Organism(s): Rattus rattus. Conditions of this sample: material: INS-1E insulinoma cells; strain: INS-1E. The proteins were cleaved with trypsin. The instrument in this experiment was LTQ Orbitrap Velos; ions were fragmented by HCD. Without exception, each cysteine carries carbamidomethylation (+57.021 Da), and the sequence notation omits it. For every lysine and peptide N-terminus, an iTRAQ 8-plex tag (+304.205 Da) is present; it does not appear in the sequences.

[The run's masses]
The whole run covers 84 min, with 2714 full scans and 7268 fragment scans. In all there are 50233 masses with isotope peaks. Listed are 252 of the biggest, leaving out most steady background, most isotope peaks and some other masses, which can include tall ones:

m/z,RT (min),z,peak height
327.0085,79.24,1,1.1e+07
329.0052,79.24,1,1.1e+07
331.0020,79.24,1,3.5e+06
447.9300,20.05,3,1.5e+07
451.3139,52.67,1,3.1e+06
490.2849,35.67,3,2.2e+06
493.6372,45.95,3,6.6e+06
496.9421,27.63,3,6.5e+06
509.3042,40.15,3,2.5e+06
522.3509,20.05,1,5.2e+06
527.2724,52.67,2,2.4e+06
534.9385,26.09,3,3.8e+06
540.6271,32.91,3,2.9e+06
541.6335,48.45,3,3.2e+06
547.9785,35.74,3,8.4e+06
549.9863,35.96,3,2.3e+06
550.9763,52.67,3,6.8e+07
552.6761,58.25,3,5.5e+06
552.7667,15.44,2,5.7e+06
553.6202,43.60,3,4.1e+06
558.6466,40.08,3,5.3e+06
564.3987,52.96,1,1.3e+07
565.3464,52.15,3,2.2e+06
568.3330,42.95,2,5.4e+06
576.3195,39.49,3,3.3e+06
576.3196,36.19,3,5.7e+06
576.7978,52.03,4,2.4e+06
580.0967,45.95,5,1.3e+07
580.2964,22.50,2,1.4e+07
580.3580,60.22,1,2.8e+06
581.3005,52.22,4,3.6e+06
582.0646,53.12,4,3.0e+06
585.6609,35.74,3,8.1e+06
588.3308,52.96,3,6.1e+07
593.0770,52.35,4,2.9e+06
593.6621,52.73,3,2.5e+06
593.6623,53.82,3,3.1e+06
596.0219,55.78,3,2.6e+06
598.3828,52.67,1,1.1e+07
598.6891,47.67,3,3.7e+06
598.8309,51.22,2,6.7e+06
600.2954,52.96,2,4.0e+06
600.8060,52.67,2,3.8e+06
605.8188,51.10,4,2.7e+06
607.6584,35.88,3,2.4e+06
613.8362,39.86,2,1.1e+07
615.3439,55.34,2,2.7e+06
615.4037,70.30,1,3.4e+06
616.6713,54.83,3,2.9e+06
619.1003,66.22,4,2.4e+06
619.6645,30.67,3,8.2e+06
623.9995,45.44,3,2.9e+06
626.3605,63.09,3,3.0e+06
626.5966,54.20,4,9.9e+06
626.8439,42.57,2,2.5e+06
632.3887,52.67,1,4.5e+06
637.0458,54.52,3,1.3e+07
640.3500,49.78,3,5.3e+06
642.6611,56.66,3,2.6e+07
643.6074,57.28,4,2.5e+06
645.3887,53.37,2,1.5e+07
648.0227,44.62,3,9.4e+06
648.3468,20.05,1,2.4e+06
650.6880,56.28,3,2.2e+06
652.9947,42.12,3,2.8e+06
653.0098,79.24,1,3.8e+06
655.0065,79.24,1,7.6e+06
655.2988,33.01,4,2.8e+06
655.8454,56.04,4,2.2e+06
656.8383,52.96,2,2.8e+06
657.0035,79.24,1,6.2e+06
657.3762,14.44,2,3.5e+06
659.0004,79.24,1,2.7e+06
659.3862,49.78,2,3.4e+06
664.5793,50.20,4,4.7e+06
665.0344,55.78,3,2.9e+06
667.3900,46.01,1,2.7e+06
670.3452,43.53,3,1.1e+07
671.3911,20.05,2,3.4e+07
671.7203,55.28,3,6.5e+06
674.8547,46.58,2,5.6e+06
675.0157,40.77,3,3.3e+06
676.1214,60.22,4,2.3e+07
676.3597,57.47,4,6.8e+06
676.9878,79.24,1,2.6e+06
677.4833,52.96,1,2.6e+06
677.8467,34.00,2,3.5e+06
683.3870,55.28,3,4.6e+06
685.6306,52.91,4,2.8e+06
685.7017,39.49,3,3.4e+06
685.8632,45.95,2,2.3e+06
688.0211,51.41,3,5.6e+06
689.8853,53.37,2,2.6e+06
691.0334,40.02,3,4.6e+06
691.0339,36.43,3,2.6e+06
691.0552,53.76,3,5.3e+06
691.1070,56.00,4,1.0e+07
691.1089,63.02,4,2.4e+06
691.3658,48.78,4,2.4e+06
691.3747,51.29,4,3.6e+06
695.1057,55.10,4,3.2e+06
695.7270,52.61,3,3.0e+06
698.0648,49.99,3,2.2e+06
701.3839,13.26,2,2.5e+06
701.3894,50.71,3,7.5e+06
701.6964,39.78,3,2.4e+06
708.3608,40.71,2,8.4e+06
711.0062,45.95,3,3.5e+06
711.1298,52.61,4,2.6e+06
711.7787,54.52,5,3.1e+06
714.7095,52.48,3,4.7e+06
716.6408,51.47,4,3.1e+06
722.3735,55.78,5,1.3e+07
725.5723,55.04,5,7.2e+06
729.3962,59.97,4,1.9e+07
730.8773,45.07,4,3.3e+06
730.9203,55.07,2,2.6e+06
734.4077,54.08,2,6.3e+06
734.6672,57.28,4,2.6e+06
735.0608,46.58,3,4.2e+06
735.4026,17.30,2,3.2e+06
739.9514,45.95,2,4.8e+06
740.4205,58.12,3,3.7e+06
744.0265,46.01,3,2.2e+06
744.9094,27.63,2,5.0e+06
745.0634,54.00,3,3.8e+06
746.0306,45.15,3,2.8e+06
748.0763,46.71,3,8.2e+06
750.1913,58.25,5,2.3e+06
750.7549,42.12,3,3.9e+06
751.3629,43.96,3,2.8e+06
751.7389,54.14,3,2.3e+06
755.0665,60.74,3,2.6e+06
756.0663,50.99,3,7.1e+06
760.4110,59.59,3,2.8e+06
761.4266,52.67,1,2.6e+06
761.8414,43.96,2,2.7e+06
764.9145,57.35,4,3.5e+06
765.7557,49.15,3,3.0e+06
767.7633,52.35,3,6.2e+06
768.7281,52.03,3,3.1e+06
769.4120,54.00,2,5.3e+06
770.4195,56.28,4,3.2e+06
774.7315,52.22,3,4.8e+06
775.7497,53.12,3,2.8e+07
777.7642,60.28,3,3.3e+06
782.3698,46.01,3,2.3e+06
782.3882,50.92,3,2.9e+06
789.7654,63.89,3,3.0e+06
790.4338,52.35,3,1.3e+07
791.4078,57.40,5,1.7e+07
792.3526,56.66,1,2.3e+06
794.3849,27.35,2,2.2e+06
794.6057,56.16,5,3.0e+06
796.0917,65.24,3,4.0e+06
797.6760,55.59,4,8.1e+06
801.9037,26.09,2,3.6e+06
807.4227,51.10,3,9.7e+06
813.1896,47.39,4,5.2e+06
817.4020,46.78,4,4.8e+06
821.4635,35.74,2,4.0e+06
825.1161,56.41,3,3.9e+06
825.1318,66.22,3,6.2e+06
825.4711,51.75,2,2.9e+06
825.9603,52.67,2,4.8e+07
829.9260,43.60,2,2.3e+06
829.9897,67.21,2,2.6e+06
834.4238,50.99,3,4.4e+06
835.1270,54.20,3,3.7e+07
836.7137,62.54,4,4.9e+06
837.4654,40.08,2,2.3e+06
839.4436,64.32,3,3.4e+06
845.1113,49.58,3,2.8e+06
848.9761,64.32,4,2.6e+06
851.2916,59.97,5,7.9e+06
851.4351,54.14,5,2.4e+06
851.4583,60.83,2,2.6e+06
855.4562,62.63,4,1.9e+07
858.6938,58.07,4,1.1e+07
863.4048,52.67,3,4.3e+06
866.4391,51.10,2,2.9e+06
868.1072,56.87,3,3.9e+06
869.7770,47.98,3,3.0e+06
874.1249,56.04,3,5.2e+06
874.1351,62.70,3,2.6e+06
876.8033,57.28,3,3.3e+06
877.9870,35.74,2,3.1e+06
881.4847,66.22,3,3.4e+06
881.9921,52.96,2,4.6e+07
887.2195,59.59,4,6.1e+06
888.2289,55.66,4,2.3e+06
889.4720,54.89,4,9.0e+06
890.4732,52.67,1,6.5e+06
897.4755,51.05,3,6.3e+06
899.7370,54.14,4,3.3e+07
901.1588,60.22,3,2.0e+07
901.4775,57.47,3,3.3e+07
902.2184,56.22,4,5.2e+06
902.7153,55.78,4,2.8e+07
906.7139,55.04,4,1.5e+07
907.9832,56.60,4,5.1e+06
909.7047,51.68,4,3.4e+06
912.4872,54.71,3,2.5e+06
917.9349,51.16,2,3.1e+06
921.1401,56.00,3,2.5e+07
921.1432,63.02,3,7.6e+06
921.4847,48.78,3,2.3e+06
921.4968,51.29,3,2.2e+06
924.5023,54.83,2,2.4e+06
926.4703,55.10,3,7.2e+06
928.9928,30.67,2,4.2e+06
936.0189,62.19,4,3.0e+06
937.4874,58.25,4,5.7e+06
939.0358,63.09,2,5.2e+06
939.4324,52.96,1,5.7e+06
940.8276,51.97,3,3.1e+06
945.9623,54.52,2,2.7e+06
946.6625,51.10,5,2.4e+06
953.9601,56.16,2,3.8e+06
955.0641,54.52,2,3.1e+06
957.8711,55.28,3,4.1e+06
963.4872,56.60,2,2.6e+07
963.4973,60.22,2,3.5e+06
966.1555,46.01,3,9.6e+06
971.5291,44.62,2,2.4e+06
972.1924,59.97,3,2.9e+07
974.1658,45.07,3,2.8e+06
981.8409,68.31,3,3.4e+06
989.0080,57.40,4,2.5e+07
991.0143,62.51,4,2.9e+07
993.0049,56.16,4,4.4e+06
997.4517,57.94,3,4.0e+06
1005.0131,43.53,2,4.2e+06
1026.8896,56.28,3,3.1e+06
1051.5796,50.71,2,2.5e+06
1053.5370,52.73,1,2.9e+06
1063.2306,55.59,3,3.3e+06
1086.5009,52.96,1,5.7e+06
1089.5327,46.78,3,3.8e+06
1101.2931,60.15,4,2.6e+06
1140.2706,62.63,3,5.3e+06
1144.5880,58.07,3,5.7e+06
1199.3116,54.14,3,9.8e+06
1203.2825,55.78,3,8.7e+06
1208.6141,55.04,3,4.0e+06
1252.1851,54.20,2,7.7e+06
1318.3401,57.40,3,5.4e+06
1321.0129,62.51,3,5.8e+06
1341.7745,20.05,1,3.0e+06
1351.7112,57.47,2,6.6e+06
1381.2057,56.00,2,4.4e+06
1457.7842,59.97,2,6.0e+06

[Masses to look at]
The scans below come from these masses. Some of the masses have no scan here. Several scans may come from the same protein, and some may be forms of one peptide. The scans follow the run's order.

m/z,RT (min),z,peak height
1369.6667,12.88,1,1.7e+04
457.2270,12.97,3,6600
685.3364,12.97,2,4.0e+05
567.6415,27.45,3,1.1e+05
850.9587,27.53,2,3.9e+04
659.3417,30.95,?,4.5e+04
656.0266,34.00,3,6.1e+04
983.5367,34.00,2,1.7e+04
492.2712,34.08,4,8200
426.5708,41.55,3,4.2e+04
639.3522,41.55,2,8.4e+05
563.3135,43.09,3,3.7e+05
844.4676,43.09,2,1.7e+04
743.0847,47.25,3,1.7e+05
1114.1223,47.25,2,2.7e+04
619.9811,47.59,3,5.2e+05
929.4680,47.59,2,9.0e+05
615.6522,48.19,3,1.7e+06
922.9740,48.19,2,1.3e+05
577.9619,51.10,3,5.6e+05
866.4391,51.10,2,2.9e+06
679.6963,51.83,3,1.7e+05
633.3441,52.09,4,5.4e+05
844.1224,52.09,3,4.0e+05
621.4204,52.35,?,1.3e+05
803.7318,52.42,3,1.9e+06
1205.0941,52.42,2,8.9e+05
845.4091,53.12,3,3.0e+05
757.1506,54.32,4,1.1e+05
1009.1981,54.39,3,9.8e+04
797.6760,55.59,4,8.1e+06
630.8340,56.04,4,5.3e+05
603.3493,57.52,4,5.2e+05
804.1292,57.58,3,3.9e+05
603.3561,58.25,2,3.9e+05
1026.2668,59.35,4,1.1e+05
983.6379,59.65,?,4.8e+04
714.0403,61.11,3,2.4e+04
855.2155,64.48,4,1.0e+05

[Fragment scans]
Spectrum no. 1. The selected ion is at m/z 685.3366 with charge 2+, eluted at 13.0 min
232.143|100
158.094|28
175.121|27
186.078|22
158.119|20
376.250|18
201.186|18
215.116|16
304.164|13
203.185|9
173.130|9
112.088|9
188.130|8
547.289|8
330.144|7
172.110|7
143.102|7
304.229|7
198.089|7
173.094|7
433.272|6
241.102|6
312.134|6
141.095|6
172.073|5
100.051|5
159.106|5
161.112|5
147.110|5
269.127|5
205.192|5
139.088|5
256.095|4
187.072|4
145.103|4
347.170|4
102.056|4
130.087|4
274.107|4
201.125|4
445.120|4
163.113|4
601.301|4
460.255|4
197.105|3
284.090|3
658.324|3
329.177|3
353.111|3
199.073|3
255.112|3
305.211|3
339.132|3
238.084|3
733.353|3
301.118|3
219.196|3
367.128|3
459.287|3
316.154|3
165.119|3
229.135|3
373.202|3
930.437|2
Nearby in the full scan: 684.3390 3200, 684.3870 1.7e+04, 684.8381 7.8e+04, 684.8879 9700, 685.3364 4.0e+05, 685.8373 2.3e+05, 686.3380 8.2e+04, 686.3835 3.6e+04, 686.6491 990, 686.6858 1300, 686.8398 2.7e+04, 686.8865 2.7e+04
Possible sequences:
  AM[+15.9949]NGESLDGR - confident
Protein: RNA-binding protein 3 (Rbm3, Q925G0, Rattus norvegicus)
Peaks accounted for: y2+ (232.143); y1-NH3+ (158.094); y1+ (175.121); b1+ (376.250); y2-NH3+ (215.116); int(SL-CO) (173.130); imm(R-NH3) (112.088); y5+ (547.289); y3-NH3+ (330.144); int(NG) (172.073); int(GES-H2O) (256.095); int(GE) (187.072); y3+ (347.170); imm(E) (102.056); int(GES) (274.107); int(SL) (201.125); y4+ (460.255); y6-H2O+ (658.324); intact tag (305.211); y7+ (733.353); int(NGE) (301.118); b2-CH4SO+ (459.287); int(SLD) (316.154); y9-CH4SO+ (930.437)

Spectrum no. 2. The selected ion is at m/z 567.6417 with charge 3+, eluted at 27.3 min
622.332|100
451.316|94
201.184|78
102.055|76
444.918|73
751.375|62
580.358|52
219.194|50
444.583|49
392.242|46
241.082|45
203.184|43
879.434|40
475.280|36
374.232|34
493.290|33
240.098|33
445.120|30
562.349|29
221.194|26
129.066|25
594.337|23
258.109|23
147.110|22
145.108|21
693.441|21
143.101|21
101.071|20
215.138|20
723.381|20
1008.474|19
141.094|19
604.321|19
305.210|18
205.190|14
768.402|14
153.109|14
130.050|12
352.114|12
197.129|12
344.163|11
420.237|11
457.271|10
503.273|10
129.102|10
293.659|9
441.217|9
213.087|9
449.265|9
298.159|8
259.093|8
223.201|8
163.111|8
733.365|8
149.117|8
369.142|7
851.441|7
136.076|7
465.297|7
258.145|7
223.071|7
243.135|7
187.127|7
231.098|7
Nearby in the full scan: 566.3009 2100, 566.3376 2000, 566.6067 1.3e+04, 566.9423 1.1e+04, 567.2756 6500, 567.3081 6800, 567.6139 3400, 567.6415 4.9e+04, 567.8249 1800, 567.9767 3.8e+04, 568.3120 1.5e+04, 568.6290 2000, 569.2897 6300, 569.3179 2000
Possible sequences:
  STEEQELEK - confident
Protein: TPX2, microtubule-associated protein homolog (Xenopus laevis) (Predicted), isoform CRA_a (Tpx2, A6KHR8, Rattus norvegicus)
Peaks accounted for: b3+ (622.332); y1+ (451.316); imm(E) (102.055); b4+ (751.375); y2+ (580.358); b1+ (392.242); b5+ (879.434); b2-H2O+ (475.280); b2+ (493.290); y2-H2O+ (562.349); a3+ (594.337); y3+ (693.441); imm(Q) (101.071); a4+ (723.381); b6+ (1008.474); b3-H2O+ (604.321); intact tag (305.210); b4-H2O+ (733.365); a5+ (851.441); a2+ (465.297)

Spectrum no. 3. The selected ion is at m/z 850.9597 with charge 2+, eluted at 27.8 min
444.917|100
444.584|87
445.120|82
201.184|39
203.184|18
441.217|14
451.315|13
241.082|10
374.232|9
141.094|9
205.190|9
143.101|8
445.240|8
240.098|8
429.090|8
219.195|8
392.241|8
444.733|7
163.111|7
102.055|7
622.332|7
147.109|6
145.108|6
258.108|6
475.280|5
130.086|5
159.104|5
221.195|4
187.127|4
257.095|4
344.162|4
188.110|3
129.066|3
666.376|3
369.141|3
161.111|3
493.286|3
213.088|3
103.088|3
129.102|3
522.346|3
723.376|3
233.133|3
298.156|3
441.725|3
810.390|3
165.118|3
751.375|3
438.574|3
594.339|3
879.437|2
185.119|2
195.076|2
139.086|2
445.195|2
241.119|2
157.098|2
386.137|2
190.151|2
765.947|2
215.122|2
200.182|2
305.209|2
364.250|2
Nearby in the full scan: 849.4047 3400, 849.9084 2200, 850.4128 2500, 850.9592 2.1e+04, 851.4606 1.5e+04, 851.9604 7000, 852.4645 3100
The same neutral mass as scan 2, at another charge. Shared peaks include that scan's b1+, b2+, b3+, b4+, b5+ and y1+.
Possible sequences:
  STEEQELEK - probable
Protein: TPX2, microtubule-associated protein homolog (Xenopus laevis) (Predicted), isoform CRA_a (Tpx2, A6KHR8, Rattus norvegicus)
Peaks accounted for: y1+ (451.315); b1+ (392.241); imm(E) (102.055); b3+ (622.332); b2-H2O+ (475.280); b2+ (493.286); a4+ (723.376); b4+ (751.375); a3+ (594.339); b5+ (879.437); intact tag (305.209); a1+ (364.250)

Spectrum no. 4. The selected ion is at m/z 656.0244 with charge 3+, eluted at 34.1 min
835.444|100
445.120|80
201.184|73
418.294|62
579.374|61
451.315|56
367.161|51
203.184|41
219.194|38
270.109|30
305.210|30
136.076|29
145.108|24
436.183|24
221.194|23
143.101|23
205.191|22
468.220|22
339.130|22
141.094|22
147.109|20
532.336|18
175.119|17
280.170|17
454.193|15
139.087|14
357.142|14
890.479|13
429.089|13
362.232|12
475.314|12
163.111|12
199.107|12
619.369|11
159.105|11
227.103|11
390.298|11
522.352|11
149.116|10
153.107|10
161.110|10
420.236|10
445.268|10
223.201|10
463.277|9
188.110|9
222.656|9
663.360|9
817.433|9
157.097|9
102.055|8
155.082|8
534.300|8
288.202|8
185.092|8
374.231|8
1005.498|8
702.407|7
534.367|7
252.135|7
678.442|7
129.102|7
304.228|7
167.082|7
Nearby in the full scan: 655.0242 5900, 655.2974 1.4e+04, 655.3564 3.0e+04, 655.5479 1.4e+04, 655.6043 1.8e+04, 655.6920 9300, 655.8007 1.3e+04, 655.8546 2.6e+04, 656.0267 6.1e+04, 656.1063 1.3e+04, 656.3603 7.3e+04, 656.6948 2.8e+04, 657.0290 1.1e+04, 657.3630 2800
Possible sequences:
  IGGSTDPPGDSVGAK - confident
Protein: Similar to CLIP-170-related protein (Predicted) (Clip3, A6J9W1, Rattus norvegicus)
Peaks accounted for: b6+ (835.444); b1+ (418.294); y3+ (579.374); y1+ (451.315); int(DPPG) (367.161); int(PGD) (270.109); intact tag (305.210); b3+ (532.336); int(PPGDS) (454.193); int(PGDS) (357.142); b2+ (475.314); b4+ (619.369); a1+ (390.298); y2+ (522.352); b6-H2O+ (817.433); y5-H2O++ (374.231); b5-H2O+ (702.407); int(PPG) (252.135); y4+ (678.442)

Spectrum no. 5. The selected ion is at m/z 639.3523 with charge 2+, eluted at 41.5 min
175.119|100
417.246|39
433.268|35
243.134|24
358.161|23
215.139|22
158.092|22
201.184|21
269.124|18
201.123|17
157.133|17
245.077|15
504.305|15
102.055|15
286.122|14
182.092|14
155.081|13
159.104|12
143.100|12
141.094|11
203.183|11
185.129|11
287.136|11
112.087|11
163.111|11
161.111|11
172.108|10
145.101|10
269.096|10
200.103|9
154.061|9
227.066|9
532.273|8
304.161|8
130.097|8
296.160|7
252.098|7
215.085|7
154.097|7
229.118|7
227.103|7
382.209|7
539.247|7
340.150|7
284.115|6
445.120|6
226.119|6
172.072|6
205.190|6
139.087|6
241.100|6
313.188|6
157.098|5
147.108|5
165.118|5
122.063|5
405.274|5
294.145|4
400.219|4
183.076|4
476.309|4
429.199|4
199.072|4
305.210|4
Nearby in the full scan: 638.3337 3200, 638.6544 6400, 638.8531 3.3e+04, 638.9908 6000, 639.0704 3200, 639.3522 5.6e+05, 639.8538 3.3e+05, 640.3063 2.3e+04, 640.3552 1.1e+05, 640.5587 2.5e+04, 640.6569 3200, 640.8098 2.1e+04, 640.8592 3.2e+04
Possible sequences:
  QALEDLER - probable
  QAIEDELR - unlikely
The evidence is split between these peptides.
Protein: Kinesin light chain 3 (Klc3, Q68G30, Rattus norvegicus) (or a close relative)
Fragments explained for the first candidate: y1+ (175.119); y3+ (417.246); b1+ (433.268); int(LED) (358.161); y1-NH3+ (158.092); b2+ (504.305); imm(E) (102.055); y2-NH3+ (287.136); imm(R-NH3) (112.087); y4+ (532.273); y2+ (304.161); int(LED-H2O) (340.150); a1+ (405.274); y3-NH3+ (400.219); a2+ (476.309); int(ALED) (429.199); intact tag (305.210)

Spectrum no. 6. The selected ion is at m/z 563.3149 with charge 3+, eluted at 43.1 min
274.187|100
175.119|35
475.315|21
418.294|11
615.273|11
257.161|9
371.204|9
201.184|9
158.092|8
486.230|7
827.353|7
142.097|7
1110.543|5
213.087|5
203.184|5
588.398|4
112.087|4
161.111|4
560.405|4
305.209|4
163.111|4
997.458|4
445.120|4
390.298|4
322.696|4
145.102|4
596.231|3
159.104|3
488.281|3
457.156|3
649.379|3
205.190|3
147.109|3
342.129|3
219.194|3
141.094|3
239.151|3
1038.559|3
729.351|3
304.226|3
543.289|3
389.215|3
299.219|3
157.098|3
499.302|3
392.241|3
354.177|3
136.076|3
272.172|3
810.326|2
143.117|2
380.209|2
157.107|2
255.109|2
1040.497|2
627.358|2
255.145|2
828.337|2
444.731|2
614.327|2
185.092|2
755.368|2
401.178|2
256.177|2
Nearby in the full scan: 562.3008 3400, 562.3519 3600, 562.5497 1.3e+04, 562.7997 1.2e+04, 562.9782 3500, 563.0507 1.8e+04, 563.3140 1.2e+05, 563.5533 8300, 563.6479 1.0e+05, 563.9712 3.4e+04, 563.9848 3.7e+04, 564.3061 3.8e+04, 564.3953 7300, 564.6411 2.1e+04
Possible sequences:
  LGLPDEDRVDVR - confident
Protein: Chloride channel CLIC-like protein 1 (Clcc1, Q9WU61, Rattus norvegicus)
Peaks accounted for: y2+ (274.187); y1+ (175.119); b2+ (475.315); b1+ (418.294); y2-NH3+ (257.161); y3-H2O+ (371.204); y1-NH3+ (158.092); int(DRVD) (486.230); int(PD) (213.087); b3+ (588.398); imm(R-NH3) (112.087); a3+ (560.405); intact tag (305.209); a1+ (390.298); y5++ (322.696); y4+ (488.281); int(PDED) (457.156); int(PDE) (342.129); y3+ (389.215); y6++ (380.209); y1-H2O+ (157.107); y5-NH3+ (627.358); y7++ (444.731); int(PD-CO) (185.092); int(EDR) (401.178); y2-H2O+ (256.177)

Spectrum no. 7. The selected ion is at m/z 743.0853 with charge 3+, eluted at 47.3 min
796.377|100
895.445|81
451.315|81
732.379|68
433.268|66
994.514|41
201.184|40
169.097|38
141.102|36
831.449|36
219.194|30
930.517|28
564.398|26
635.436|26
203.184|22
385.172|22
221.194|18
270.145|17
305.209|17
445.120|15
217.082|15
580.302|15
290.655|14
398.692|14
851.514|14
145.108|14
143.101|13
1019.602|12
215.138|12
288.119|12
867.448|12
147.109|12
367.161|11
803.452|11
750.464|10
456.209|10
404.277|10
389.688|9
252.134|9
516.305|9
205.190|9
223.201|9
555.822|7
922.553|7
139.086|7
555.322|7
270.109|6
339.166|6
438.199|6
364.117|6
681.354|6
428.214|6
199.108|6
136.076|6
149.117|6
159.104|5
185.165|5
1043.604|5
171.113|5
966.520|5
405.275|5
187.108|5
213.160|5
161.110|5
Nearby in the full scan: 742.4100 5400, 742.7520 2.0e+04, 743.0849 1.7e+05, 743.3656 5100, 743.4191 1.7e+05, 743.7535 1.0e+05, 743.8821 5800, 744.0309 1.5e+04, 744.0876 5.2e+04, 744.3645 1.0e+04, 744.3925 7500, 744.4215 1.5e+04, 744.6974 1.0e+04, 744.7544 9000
Possible sequences:
  QM[+15.9949]TDVVLTPATDALK - confident
Protein: Nuclear pore complex protein Nup93 (Nup93, Q66HC5, Rattus norvegicus)
Peaks accounted for: b4+ (796.377); b5+ (895.445); y1+ (451.315); b4-CH4SO+ (732.379); b1+ (433.268); b6+ (994.514); int(PA) (169.097); int(PA-CO) (141.102); b5-CH4SO+ (831.449); b6-CH4SO+ (930.517); y2+ (564.398); y3+ (635.436); int(PATD) (385.172); int(TPA) (270.145); intact tag (305.209); int(TD) (217.082); b2+ (580.302); y5+ (851.514); y7+ (1019.602); int(LT) (215.138); int(ATD) (288.119); a5+ (867.448); y4+ (750.464); int(PATDA) (456.209); int(TPA-H2O) (252.134); y12+++ (516.305); y6+ (922.553); int(ATD-H2O) (270.109); int(M[+15.9949]TD) (364.117); b3+ (681.354); int(TP) (199.108); int(VL-CO) (185.165); b7-CH4SO+ (1043.604); int(TP-CO) (171.113); a6+ (966.520); a1+ (405.275); int(VL) (213.160)

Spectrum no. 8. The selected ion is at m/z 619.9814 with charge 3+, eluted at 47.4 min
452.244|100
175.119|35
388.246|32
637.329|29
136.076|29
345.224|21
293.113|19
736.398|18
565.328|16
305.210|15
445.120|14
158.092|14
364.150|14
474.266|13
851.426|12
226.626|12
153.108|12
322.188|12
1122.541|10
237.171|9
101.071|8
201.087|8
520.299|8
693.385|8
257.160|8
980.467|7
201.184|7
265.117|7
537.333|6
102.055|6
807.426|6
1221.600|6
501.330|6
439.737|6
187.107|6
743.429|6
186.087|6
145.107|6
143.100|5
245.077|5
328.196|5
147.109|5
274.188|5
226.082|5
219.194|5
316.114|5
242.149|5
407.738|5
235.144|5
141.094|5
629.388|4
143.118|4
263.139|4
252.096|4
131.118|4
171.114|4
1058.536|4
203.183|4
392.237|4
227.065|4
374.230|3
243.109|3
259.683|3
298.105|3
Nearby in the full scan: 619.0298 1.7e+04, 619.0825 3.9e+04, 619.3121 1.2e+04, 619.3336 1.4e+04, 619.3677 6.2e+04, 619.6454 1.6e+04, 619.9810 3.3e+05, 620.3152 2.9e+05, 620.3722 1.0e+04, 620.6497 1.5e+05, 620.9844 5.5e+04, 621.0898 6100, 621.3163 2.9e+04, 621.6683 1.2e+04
Possible sequences:
  M[+15.9949]IQNAEDVYEAVR - confident
Protein: Serine protease HTRA2, mitochondrial (Htra2, F7FLZ6, Rattus norvegicus)
Peaks accounted for: b1+ (452.244); y1+ (175.119); y5+ (637.329); imm(Y) (136.076); y3+ (345.224); int(YE) (293.113); y6+ (736.398); b2+ (565.328); intact tag (305.210); y1-NH3+ (158.092); int(YEA) (364.150); y4+ (474.266); y7+ (851.426); b7+ (1122.541); imm(Q) (101.071); int(AE) (201.087); b3+ (693.385); y2-NH3+ (257.160); y8+ (980.467); int(YE-CO) (265.117); a2+ (537.333); imm(E) (102.055); b4+ (807.426); b8+ (1221.600); b2-CH4SO+ (501.330); b4-CH4SO+ (743.429); int(NA) (186.087); int(ED) (245.077); y3-NH3+ (328.196); y2+ (274.188); int(AED) (316.114); int(IQ) (242.149); int(VY-CO) (235.144); b3-CH4SO+ (629.388); int(AV-CO) (143.118); int(VY) (263.139); int(AV) (171.114); b7-CH4SO+ (1058.536); int(ED-H2O) (227.065); int(QN) (243.109); int(AED-H2O) (298.105)

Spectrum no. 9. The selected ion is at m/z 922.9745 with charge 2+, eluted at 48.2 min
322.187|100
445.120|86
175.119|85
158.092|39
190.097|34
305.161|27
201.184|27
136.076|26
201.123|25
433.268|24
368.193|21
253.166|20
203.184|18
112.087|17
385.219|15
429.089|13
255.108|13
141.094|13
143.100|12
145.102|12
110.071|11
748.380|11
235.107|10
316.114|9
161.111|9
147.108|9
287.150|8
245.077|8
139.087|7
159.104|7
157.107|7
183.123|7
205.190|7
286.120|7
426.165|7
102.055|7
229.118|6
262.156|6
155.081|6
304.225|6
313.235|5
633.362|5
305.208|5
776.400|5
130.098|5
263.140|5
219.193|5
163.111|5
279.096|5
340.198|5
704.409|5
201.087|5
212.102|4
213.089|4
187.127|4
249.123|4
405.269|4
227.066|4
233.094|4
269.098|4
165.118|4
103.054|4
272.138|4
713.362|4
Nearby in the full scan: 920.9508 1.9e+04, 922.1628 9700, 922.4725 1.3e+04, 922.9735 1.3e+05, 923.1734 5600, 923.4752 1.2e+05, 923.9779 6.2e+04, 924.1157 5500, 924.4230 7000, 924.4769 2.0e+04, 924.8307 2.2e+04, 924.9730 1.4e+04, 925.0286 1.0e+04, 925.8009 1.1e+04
Possible sequences:
  QAEDIRDIYDFR - confident
Protein: Calcium/calmodulin-dependent protein kinase type 1 (Camk1, Q63450, Rattus norvegicus)
Peaks accounted for: y2+ (322.187); y1+ (175.119); y1-NH3+ (158.092); y2-NH3+ (305.161); imm(Y) (136.076); b1+ (433.268); imm(R-NH3) (112.087); int(DIR) (385.219); b4+ (748.380); int(AED) (316.114); y1-H2O+ (157.107); int(YDF) (426.165); imm(E) (102.055); intact tag (305.208); y5+ (713.362)

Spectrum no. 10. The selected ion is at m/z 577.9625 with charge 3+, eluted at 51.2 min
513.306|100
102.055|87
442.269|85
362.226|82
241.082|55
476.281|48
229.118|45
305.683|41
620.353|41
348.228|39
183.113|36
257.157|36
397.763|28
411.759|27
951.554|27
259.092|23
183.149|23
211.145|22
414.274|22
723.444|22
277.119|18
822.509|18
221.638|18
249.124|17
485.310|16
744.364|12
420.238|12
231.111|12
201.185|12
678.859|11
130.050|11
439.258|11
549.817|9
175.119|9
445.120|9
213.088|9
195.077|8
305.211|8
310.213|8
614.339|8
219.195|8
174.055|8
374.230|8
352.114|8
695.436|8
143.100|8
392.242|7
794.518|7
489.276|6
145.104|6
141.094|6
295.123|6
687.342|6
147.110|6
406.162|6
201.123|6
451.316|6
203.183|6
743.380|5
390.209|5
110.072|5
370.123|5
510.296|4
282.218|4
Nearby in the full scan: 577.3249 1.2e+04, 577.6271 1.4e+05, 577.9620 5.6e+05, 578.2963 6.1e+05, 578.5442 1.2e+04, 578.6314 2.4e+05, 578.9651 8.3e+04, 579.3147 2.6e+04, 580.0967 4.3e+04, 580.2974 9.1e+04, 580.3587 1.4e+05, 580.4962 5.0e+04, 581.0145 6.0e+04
Possible sequences:
  HAPLVEFEEEEV - confident
Protein: Methylcrotonoyl-CoA carboxylase subunit alpha, mitochondrial (Mccc1, Q5I0C3, Rattus norvegicus)
Peaks accounted for: b2+ (513.306); imm(E) (102.055); b1+ (442.269); b4++ (362.226); int(EE-H2O) (241.082); b6++ (476.281); y2-H2O+ (229.118); b3++ (305.683); b2++ (257.157); b5++ (411.759); b6+ (951.554); int(EE) (259.092); int(PL-CO) (183.149); int(PL) (211.145); a1+ (414.274); b4+ (723.444); int(EF) (277.119); b5+ (822.509); b1++ (221.638); int(EF-CO) (249.124); a2+ (485.310); b9++ (678.859); int(PLVE) (439.258); b7++ (549.817); intact tag (305.211); int(PLV) (310.213); b8++ (614.339); a5+ (794.518); int(LVEF) (489.276); int(EFE) (406.162); b10++ (743.380); imm(H) (110.072)

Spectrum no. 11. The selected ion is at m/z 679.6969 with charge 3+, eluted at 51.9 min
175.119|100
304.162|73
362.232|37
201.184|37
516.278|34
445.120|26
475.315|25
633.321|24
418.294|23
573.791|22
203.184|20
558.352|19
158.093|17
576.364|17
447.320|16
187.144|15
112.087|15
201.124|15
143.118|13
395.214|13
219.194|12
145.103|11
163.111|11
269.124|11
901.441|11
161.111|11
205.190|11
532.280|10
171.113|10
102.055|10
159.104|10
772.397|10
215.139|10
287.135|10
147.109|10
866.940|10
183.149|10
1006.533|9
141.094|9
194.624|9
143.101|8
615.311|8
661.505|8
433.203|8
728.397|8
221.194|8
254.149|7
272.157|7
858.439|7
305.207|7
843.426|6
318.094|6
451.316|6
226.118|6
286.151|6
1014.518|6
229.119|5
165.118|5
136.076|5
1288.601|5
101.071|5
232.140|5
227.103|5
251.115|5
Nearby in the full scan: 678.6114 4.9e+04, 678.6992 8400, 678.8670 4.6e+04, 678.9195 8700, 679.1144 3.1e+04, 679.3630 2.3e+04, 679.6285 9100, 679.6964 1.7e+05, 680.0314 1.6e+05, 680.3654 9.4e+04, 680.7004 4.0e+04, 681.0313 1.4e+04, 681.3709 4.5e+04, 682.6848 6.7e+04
Possible sequences:
  GLTLSDDLERTVEER - confident
Protein: Eukaryotic translation initiation factor 5 (Eif5, Q07205, Rattus norvegicus)
Peaks accounted for: y1+ (175.119); y2+ (304.162); b1+ (362.232); y8++ (516.278); b2+ (475.315); y5+ (633.321); y9++ (573.791); b3-H2O+ (558.352); y1-NH3+ (158.093); b3+ (576.364); a2+ (447.320); int(LT-CO) (187.144); imm(R-NH3) (112.087); int(LS) (201.124); y6++ (395.214); y7-NH3+ (901.441); y4+ (532.280); imm(E) (102.055); y6-NH3+ (772.397); int(LT) (215.139); y2-NH3+ (287.135); b7+ (1006.533); y5-H2O+ (615.311); y3+ (433.203); intact tag (305.207); int(SDD) (318.094); y2-H2O+ (286.151); y8-NH3+ (1014.518); int(DL) (229.119)

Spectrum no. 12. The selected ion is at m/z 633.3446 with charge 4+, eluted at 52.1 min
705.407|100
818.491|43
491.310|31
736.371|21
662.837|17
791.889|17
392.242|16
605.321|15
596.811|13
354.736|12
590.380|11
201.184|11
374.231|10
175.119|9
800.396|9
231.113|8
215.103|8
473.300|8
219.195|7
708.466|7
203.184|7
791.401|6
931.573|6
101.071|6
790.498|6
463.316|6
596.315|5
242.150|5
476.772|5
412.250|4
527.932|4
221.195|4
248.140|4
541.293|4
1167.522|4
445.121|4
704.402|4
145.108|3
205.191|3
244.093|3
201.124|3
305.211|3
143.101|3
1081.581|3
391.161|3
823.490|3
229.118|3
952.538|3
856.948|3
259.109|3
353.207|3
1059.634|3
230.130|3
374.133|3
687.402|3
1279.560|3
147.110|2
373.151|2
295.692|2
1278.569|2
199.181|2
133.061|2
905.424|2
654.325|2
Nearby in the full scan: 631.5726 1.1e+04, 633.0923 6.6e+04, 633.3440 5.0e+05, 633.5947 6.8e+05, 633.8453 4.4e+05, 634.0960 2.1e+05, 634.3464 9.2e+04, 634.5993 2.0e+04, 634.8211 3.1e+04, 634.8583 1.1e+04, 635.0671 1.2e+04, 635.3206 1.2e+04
Possible sequences:
  SVVDLIQFDQEEDTKR - confident
Protein: Ufm1-specific protease 2 (Ufsp2, Q5XIB4, Rattus norvegicus)
Peaks accounted for: b4+ (705.407); b5+ (818.491); b2+ (491.310); y9++ (736.371); y8++ (662.837); y10-NH3++ (791.889); b1+ (392.242); y7++ (605.321); y7-NH3++ (596.811); y3++ (354.736); b3+ (590.380); y1+ (175.119); y10++ (800.396); int(VD) (215.103); b2-H2O+ (473.300); y3+ (708.466); y10-H2O++ (791.401); b6+ (931.573); imm(Q) (101.071); a5+ (790.498); a2+ (463.316); y7-H2O++ (596.315); int(IQ) (242.150); y5++ (476.772); y4++ (412.250); y6++ (541.293); int(DQ) (244.093); int(DL-CO) (201.124); intact tag (305.211); y6+ (1081.581); int(QFD) (391.161); y4+ (823.490); int(DL) (229.118); y5+ (952.538); y11++ (856.948); b7+ (1059.634); b4-H2O+ (687.402); y8-NH3++ (654.325)

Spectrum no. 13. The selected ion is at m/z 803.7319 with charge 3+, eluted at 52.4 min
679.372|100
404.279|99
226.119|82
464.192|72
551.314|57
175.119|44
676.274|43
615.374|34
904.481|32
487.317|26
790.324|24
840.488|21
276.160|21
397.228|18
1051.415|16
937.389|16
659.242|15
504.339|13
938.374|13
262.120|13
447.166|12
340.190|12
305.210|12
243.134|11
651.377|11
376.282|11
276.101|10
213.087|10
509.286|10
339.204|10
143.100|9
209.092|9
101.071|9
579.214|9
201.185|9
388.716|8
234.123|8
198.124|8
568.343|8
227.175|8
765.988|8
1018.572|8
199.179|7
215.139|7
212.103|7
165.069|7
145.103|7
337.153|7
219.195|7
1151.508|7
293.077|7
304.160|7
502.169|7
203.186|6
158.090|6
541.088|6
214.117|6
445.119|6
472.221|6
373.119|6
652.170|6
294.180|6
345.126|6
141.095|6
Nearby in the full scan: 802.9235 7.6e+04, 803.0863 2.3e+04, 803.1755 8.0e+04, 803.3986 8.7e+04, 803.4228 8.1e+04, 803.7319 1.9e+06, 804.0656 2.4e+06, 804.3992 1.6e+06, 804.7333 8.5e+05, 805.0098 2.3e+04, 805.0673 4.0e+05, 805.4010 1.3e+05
Possible sequences:
  VM[+15.9949]QPQILEVNFNPDCER - confident
Protein: Tubulin tyrosine ligase like 12 (Ttll12, D4A1Q9, Rattus norvegicus)
Peaks accounted for: b3+ (679.372); b1+ (404.279); int(QP) (226.119); y3+ (464.192); b2+ (551.314); y1+ (175.119); y5+ (676.274); b3-CH4SO+ (615.374); b5+ (904.481); b2-CH4SO+ (487.317); y6+ (790.324); b5-CH4SO+ (840.488); y8+ (1051.415); y7+ (937.389); y5-NH3+ (659.242); int(NF) (262.120); y3-NH3+ (447.166); intact tag (305.210); int(LE) (243.134); a3+ (651.377); a1+ (376.282); int(M[+15.9949]Q) (276.101); int(PD) (213.087); int(PQI) (339.204); imm(Q) (101.071); y4+ (579.214); int(NF-CO) (234.123); int(QP-CO) (198.124); int(IL) (227.175); int(IL-CO) (199.179); int(LE-CO) (215.139); int(NP) (212.103); y2+ (304.160); y1-NH3+ (158.090); int(VN) (214.117); int(PDC) (373.119)

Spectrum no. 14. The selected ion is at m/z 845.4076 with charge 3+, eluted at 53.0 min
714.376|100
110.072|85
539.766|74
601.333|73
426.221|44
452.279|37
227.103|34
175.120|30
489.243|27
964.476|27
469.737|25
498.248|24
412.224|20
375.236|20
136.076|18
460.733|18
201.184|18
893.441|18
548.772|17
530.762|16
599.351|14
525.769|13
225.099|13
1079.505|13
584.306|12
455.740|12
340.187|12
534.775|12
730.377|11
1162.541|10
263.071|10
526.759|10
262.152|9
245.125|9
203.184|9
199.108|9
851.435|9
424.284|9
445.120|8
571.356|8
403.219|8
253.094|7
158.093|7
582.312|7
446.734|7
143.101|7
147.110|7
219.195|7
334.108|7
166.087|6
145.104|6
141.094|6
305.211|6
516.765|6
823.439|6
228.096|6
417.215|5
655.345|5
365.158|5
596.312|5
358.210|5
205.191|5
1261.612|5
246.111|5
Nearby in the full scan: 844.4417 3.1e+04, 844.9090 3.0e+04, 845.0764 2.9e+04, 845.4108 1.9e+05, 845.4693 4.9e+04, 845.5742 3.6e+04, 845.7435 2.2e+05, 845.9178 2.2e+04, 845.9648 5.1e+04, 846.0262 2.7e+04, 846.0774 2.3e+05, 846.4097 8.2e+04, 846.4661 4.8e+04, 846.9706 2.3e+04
Possible sequences:
  FFDHSGTLVM[+15.9949]DAYEPEISR - confident
Protein: Signal peptidase complex subunit 2 (Spcs2, D3ZD11, Rattus norvegicus)
Peaks accounted for: b3+ (714.376); imm(H) (110.072); b7-H2O++ (539.766); y5+ (601.333); b4++ (426.221); b1+ (452.279); int(EP) (227.103); y1+ (175.120); b6-H2O++ (489.243); y8+ (964.476); b5++ (469.737); b6++ (498.248); y3+ (375.236); imm(Y) (136.076); b5-H2O++ (460.733); y7+ (893.441); b7++ (548.772); b2+ (599.351); int(HS) (225.099); y9+ (1079.505); y5-NH3+ (584.306); int(PEI) (340.187); y6+ (730.377); y10-CH4SO+ (1162.541); int(M[+15.9949]D) (263.071); y2+ (262.152); y2-NH3+ (245.125); int(EP-CO) (199.108); b4+ (851.435); a1+ (424.284); a2+ (571.356); int(DH) (253.094); y1-NH3+ (158.093); int(M[+15.9949]DA) (334.108); intact tag (305.211); a4+ (823.439); int(SGT-H2O) (228.096); b4-H2O++ (417.215); b8-H2O++ (596.312); y3-NH3+ (358.210); y11-CH4SO+ (1261.612); int(SGT) (246.111)

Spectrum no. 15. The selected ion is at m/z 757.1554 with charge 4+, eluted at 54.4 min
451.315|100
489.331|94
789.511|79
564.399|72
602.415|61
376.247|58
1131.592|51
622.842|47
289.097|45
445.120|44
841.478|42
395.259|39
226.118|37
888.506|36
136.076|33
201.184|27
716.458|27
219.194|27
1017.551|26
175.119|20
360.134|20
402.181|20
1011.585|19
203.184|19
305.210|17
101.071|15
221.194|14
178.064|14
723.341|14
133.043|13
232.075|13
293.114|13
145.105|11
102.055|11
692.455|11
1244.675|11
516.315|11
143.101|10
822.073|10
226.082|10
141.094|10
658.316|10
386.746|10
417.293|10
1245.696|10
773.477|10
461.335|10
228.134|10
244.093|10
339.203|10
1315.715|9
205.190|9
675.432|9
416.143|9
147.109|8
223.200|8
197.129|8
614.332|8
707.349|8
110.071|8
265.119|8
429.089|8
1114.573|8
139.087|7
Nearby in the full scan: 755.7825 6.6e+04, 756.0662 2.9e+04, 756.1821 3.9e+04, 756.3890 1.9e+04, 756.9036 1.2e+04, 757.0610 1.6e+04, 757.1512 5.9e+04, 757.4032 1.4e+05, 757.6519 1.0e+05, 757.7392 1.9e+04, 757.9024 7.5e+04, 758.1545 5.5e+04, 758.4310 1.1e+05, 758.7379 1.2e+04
Possible sequences:
  ALINGDENLACQIYENNPQLK - probable
Protein: Ankyrin repeat and IBR domain-containing protein 1 (Ankib1, D4A731, Rattus norvegicus)
Peaks accounted for: y1+ (451.315); b2+ (489.331); y4+ (789.511); y2+ (564.399); b3+ (602.415); b1+ (376.247); b8+ (1131.592); int(CQ) (289.097); y4++ (395.259); int(PQ) (226.118); b6+ (888.506); imm(Y) (136.076); b4+ (716.458); b7+ (1017.551); int(ACQ) (360.134); int(CQI) (402.181); intact tag (305.210); imm(Q) (101.071); imm(C(cam)) (133.043); int(AC) (232.075); int(YE) (293.114); imm(E) (102.055); y3+ (692.455); b9+ (1244.675); int(EN-H2O) (226.082); y4-NH3++ (386.746); b9+ M+1 (1245.696); b5+ (773.477); a2+ (461.335); int(IN) (228.134); int(EN) (244.093); int(PQL) (339.203); b10+ (1315.715); y3-NH3+ (675.432); int(NGDE) (416.143); int(YE-CO) (265.119); b8-NH3+ (1114.573)

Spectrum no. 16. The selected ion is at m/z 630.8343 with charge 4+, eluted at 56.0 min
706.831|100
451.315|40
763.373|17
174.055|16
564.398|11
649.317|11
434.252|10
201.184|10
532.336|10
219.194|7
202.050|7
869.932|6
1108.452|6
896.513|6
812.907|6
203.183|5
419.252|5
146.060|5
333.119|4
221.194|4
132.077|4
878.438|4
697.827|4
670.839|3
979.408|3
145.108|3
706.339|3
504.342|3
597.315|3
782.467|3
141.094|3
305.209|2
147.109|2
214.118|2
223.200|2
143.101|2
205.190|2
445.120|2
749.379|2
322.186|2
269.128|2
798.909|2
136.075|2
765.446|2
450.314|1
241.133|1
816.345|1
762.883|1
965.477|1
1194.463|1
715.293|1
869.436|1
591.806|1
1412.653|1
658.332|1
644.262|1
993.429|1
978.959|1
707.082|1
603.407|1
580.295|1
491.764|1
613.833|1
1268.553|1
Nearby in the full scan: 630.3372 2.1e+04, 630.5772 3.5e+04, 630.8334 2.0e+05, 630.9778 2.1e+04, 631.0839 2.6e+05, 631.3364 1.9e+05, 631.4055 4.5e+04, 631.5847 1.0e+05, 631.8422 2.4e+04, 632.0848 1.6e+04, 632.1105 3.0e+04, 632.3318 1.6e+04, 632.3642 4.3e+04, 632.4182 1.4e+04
Possible sequences: no peptide assigned

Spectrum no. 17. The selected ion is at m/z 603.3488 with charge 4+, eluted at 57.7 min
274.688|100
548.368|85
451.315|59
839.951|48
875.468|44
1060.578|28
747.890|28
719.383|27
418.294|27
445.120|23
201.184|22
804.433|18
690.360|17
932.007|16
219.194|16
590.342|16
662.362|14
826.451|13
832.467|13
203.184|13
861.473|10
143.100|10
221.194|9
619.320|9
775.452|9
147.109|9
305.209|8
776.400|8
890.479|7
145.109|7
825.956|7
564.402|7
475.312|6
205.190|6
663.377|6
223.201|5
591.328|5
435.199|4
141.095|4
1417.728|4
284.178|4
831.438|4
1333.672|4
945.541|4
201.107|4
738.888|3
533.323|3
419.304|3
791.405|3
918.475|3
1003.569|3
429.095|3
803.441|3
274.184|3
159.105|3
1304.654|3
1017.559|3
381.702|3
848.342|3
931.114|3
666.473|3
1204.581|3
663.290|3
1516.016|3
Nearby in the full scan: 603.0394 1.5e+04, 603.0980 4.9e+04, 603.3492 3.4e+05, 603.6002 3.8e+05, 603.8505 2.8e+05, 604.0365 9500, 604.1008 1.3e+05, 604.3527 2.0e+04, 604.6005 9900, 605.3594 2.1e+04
Possible sequences:
  LGDEILDYRDLAALPK - confident
Protein: Actin-binding LIM protein 2 (Ablim2, Q6KC51, Rattus norvegicus)
Peaks accounted for: y2++ (274.688); y2+ (548.368); y1+ (451.315); b12++ (839.951); b13++ (875.468); b7+ (1060.578); b10++ (747.890); b4+ (719.383); b1+ (418.294); b11++ (804.433); b14++ (932.007); b3+ (590.342); b5+ (832.467); intact tag (305.209); b2+ (475.312); int(DYR) (435.199); b12-NH3++ (831.438); b6+ (945.541); b10-H2O++ (738.888); b1+ M+1 (419.304)

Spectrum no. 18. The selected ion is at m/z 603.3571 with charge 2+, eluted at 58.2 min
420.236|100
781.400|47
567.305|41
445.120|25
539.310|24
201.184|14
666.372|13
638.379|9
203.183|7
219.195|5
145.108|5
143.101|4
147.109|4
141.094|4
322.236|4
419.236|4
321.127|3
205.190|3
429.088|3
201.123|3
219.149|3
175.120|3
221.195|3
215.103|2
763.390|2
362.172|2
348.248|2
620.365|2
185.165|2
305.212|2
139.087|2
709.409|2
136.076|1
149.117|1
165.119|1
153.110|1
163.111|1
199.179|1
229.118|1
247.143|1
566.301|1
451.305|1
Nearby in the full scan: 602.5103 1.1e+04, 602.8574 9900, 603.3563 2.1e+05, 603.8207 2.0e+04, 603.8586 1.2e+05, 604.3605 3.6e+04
Possible sequences:
  M[+15.9949]DVPIVLV - possible
Protein: Putative monooxygenase p33MONOX (Kiaa1191, A0A8L2QBW0, Rattus norvegicus), if the peptide is right
Peaks accounted for: b4+ (763.390); intact tag (305.212)

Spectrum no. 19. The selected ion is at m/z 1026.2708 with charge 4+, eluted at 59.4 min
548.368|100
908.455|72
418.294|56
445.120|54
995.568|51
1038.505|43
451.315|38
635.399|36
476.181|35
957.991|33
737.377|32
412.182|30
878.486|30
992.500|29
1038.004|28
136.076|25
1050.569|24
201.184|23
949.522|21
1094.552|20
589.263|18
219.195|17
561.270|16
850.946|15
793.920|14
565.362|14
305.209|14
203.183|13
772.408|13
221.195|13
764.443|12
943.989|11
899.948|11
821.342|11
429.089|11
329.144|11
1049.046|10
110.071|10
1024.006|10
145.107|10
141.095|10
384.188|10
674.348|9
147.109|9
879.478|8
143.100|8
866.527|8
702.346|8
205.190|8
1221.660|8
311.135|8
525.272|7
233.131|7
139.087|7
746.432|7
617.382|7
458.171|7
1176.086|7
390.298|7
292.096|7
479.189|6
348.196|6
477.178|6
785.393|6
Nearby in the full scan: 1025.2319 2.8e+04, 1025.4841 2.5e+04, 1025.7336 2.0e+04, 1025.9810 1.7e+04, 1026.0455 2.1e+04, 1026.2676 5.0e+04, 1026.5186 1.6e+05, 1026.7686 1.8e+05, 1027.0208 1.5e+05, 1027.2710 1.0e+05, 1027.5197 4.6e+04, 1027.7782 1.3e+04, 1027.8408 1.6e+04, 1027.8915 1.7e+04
Possible sequences:
  IFTSLEPEHDLNDVCLYPSSGM[+15.9949]ILTANESPK - confident
Protein: Nucleolar protein 10 (Nol10, Q66H99, Rattus norvegicus)
Peaks accounted for: y2+ (548.368); b13++ (908.455); b1+ (418.294); b6+ (995.568); b15++ M+1 (1038.505); y1+ (451.315); y3+ (635.399); int(PSSGM[+15.9949]) (476.181); b14++ (957.991); b10++ (737.377); y5+ (878.486); b15++ (1038.004); imm(Y) (136.076); y7+ (1050.569); y6+ (949.522); b16++ (1094.552); int(PSSGM[+15.9949]I) (589.263); b12++ (850.946); b11++ (793.920); b2+ (565.362); intact tag (305.209); y4+ (764.443); b13-NH3++ (899.948); int(NDV) (329.144); imm(H) (110.071); y5+ M+1 (879.478); b5+ (866.527); b8+ (1221.660); y4-H2O+ (746.432); y3-H2O+ (617.382); b17++ (1176.086); a1+ (390.298); int(SGM[+15.9949]) (292.096); int(PEHD) (479.189); int(PSSGM[+15.9949]) M+1 (477.178)

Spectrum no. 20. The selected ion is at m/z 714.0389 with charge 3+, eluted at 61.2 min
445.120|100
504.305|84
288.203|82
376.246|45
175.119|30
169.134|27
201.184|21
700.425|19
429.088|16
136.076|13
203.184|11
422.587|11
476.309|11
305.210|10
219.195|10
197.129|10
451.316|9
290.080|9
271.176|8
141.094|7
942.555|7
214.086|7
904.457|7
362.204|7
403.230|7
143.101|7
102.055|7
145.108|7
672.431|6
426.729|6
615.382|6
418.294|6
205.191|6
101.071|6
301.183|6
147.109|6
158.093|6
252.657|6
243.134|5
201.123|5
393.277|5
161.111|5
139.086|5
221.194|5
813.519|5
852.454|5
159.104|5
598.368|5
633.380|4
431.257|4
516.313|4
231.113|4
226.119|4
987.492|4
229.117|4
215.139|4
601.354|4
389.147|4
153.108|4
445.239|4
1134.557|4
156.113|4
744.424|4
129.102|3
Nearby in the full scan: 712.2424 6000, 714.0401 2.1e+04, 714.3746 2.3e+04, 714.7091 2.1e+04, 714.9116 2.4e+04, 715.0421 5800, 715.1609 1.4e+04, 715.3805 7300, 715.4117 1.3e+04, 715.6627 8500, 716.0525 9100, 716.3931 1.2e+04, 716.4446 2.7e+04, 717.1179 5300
Possible sequences:
  AQPVIEFM[+15.9949]CEVLDIR - confident
Protein: Protein argonaute-1 (Ago1, A0A8I5Y871, Rattus norvegicus)
Peaks accounted for: b2+ (504.305); y2+ (288.203); b1+ (376.246); y1+ (175.119); int(PV-CO) (169.134); b4+ (700.425); a2+ (476.309); intact tag (305.210); int(PV) (197.129); int(CE) (290.080); y2-NH3+ (271.176); b6+ (942.555); y7+ (904.457); y3+ (403.230); imm(E) (102.055); a4+ (672.431); y5+ (615.382); imm(Q) (101.071); y1-NH3+ (158.093); int(IE) (243.134); int(EV-CO) (201.123); b5+ (813.519); y4+ (516.313); int(QP) (226.119); y8-CH4SO+ (987.492); int(EV) (229.117); int(IE-CO) (215.139); b3+ (601.354); int(CEV) (389.147); y9-CH4SO+ (1134.557); y6+ (744.424)

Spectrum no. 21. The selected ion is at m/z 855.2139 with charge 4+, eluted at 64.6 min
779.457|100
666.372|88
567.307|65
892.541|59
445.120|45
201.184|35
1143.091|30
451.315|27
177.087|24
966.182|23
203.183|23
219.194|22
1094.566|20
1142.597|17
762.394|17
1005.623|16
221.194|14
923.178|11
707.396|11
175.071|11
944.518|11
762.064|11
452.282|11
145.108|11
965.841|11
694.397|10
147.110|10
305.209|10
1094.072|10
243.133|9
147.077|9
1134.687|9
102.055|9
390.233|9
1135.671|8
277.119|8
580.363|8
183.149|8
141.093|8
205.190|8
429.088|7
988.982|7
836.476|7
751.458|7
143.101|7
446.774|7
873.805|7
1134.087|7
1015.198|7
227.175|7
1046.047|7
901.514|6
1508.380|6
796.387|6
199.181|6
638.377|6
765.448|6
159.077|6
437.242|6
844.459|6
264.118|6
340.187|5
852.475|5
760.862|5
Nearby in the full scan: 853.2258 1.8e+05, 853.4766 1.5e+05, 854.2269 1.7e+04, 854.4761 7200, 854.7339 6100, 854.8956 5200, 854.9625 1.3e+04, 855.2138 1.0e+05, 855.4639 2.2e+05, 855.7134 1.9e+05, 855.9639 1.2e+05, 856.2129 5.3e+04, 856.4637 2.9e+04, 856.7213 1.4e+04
Possible sequences:
  FDVILLEPPLEEYYRETGIAANEK - confident
Protein: N(6)-adenosine-methyltransferase non-catalytic subunit METTL14 (Mettl14, A6HVI9, Rattus norvegicus)
Peaks accounted for: b4+ (779.457); b3+ (666.372); b2+ (567.307); b5+ (892.541); y17++ M+1 (1143.091); y1+ (451.315); y16++ M+1 (1094.566); y17++ (1142.597); y17+++ M+1 (762.394); b6+ (1005.623); y17+++ (762.064); b1+ (452.282); y3+ (694.397); intact tag (305.209); y16++ (1094.072); int(LE) (243.133); b7+ (1134.687); imm(E) (102.055); y2+ (580.363); y14++ (988.982); y5+ (836.476); a4+ (751.458); y17-NH3++ (1134.087); int(IL) (227.175); int(IL-CO) (199.181); a3+ (638.377); y4+ (765.448); int(TG) (159.077); int(LEPP) (437.242); int(LEP) (340.187)

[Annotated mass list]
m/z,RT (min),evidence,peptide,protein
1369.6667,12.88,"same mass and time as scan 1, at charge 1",AM[+15.9949]NGESLDGR,Rbm3
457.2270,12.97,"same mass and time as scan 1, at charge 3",AM[+15.9949]NGESLDGR,Rbm3
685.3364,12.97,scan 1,AM[+15.9949]NGESLDGR,Rbm3
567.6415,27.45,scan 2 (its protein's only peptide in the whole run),STEEQELEK,Tpx2 (rests on one peptide)
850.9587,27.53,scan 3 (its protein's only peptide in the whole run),STEEQELEK,Tpx2 (rests on one peptide)
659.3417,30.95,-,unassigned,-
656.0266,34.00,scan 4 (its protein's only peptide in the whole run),IGGSTDPPGDSVGAK,Clip3 (rests on one peptide)
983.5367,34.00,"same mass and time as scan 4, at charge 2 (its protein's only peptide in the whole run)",IGGSTDPPGDSVGAK,Clip3 (rests on one peptide)
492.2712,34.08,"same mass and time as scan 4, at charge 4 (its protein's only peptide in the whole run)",IGGSTDPPGDSVGAK,Clip3 (rests on one peptide)
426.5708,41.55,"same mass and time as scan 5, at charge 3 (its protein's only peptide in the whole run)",QALEDLER,Klc3 (or a close relative) (rests on one peptide)
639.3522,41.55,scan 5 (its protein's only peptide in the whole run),QALEDLER,Klc3 (or a close relative) (rests on one peptide)
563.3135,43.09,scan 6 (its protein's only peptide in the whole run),LGLPDEDRVDVR,Clcc1 (rests on one peptide)
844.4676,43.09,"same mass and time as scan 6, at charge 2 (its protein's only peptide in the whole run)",LGLPDEDRVDVR,Clcc1 (rests on one peptide)
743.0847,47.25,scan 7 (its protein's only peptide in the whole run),QM[+15.9949]TDVVLTPATDALK,Nup93 (rests on one peptide)
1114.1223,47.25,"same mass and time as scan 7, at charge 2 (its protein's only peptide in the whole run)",QM[+15.9949]TDVVLTPATDALK,Nup93 (rests on one peptide)
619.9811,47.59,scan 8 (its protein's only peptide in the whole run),M[+15.9949]IQNAEDVYEAVR,Htra2 (rests on one peptide)
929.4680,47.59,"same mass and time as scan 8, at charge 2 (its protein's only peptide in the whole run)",M[+15.9949]IQNAEDVYEAVR,Htra2 (rests on one peptide)
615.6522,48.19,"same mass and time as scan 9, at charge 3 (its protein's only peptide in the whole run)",QAEDIRDIYDFR,Camk1 (rests on one peptide)
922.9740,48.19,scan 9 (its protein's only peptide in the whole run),QAEDIRDIYDFR,Camk1 (rests on one peptide)
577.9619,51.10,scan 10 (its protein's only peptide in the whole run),HAPLVEFEEEEV,Mccc1 (rests on one peptide)
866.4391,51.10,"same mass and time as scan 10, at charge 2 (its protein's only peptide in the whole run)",HAPLVEFEEEEV,Mccc1 (rests on one peptide)
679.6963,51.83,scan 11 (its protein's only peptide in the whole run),GLTLSDDLERTVEER,Eif5 (rests on one peptide)
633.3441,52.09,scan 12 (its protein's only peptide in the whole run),SVVDLIQFDQEEDTKR,Ufsp2 (rests on one peptide)
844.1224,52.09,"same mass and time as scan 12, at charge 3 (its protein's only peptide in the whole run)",SVVDLIQFDQEEDTKR,Ufsp2 (rests on one peptide)
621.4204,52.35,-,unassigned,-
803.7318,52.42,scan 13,VM[+15.9949]QPQILEVNFNPDCER,Ttll12
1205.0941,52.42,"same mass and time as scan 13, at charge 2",VM[+15.9949]QPQILEVNFNPDCER,Ttll12
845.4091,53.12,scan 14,FFDHSGTLVM[+15.9949]DAYEPEISR,Spcs2
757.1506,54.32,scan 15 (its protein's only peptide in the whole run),ALINGDENLACQIYENNPQLK,Ankib1 (rests on one peptide)
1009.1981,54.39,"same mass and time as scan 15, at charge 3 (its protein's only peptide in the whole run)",ALINGDENLACQIYENNPQLK,Ankib1 (rests on one peptide)
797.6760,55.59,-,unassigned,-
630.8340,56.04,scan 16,unassigned,-
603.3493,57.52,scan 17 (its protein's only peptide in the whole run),LGDEILDYRDLAALPK,Ablim2 (rests on one peptide)
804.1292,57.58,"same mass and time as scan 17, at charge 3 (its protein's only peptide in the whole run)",LGDEILDYRDLAALPK,Ablim2 (rests on one peptide)
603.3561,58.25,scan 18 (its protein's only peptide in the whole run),M[+15.9949]DVPIVLV (uncertain),"Putative monooxygenase p33MONOX (A0A8L2QBW0), if the peptide is right (rests on one peptide)"
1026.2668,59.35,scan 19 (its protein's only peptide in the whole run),IFTSLEPEHDLNDVCLYPSSGM[+15.9949]ILTANESPK,Nol10 (rests on one peptide)
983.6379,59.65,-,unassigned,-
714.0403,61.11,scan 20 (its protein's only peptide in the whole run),AQPVIEFM[+15.9949]CEVLDIR,Ago1 (rests on one peptide)
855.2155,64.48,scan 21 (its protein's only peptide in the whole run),FDVILLEPPLEEYYRETGIAANEK,Mettl14 (rests on one peptide)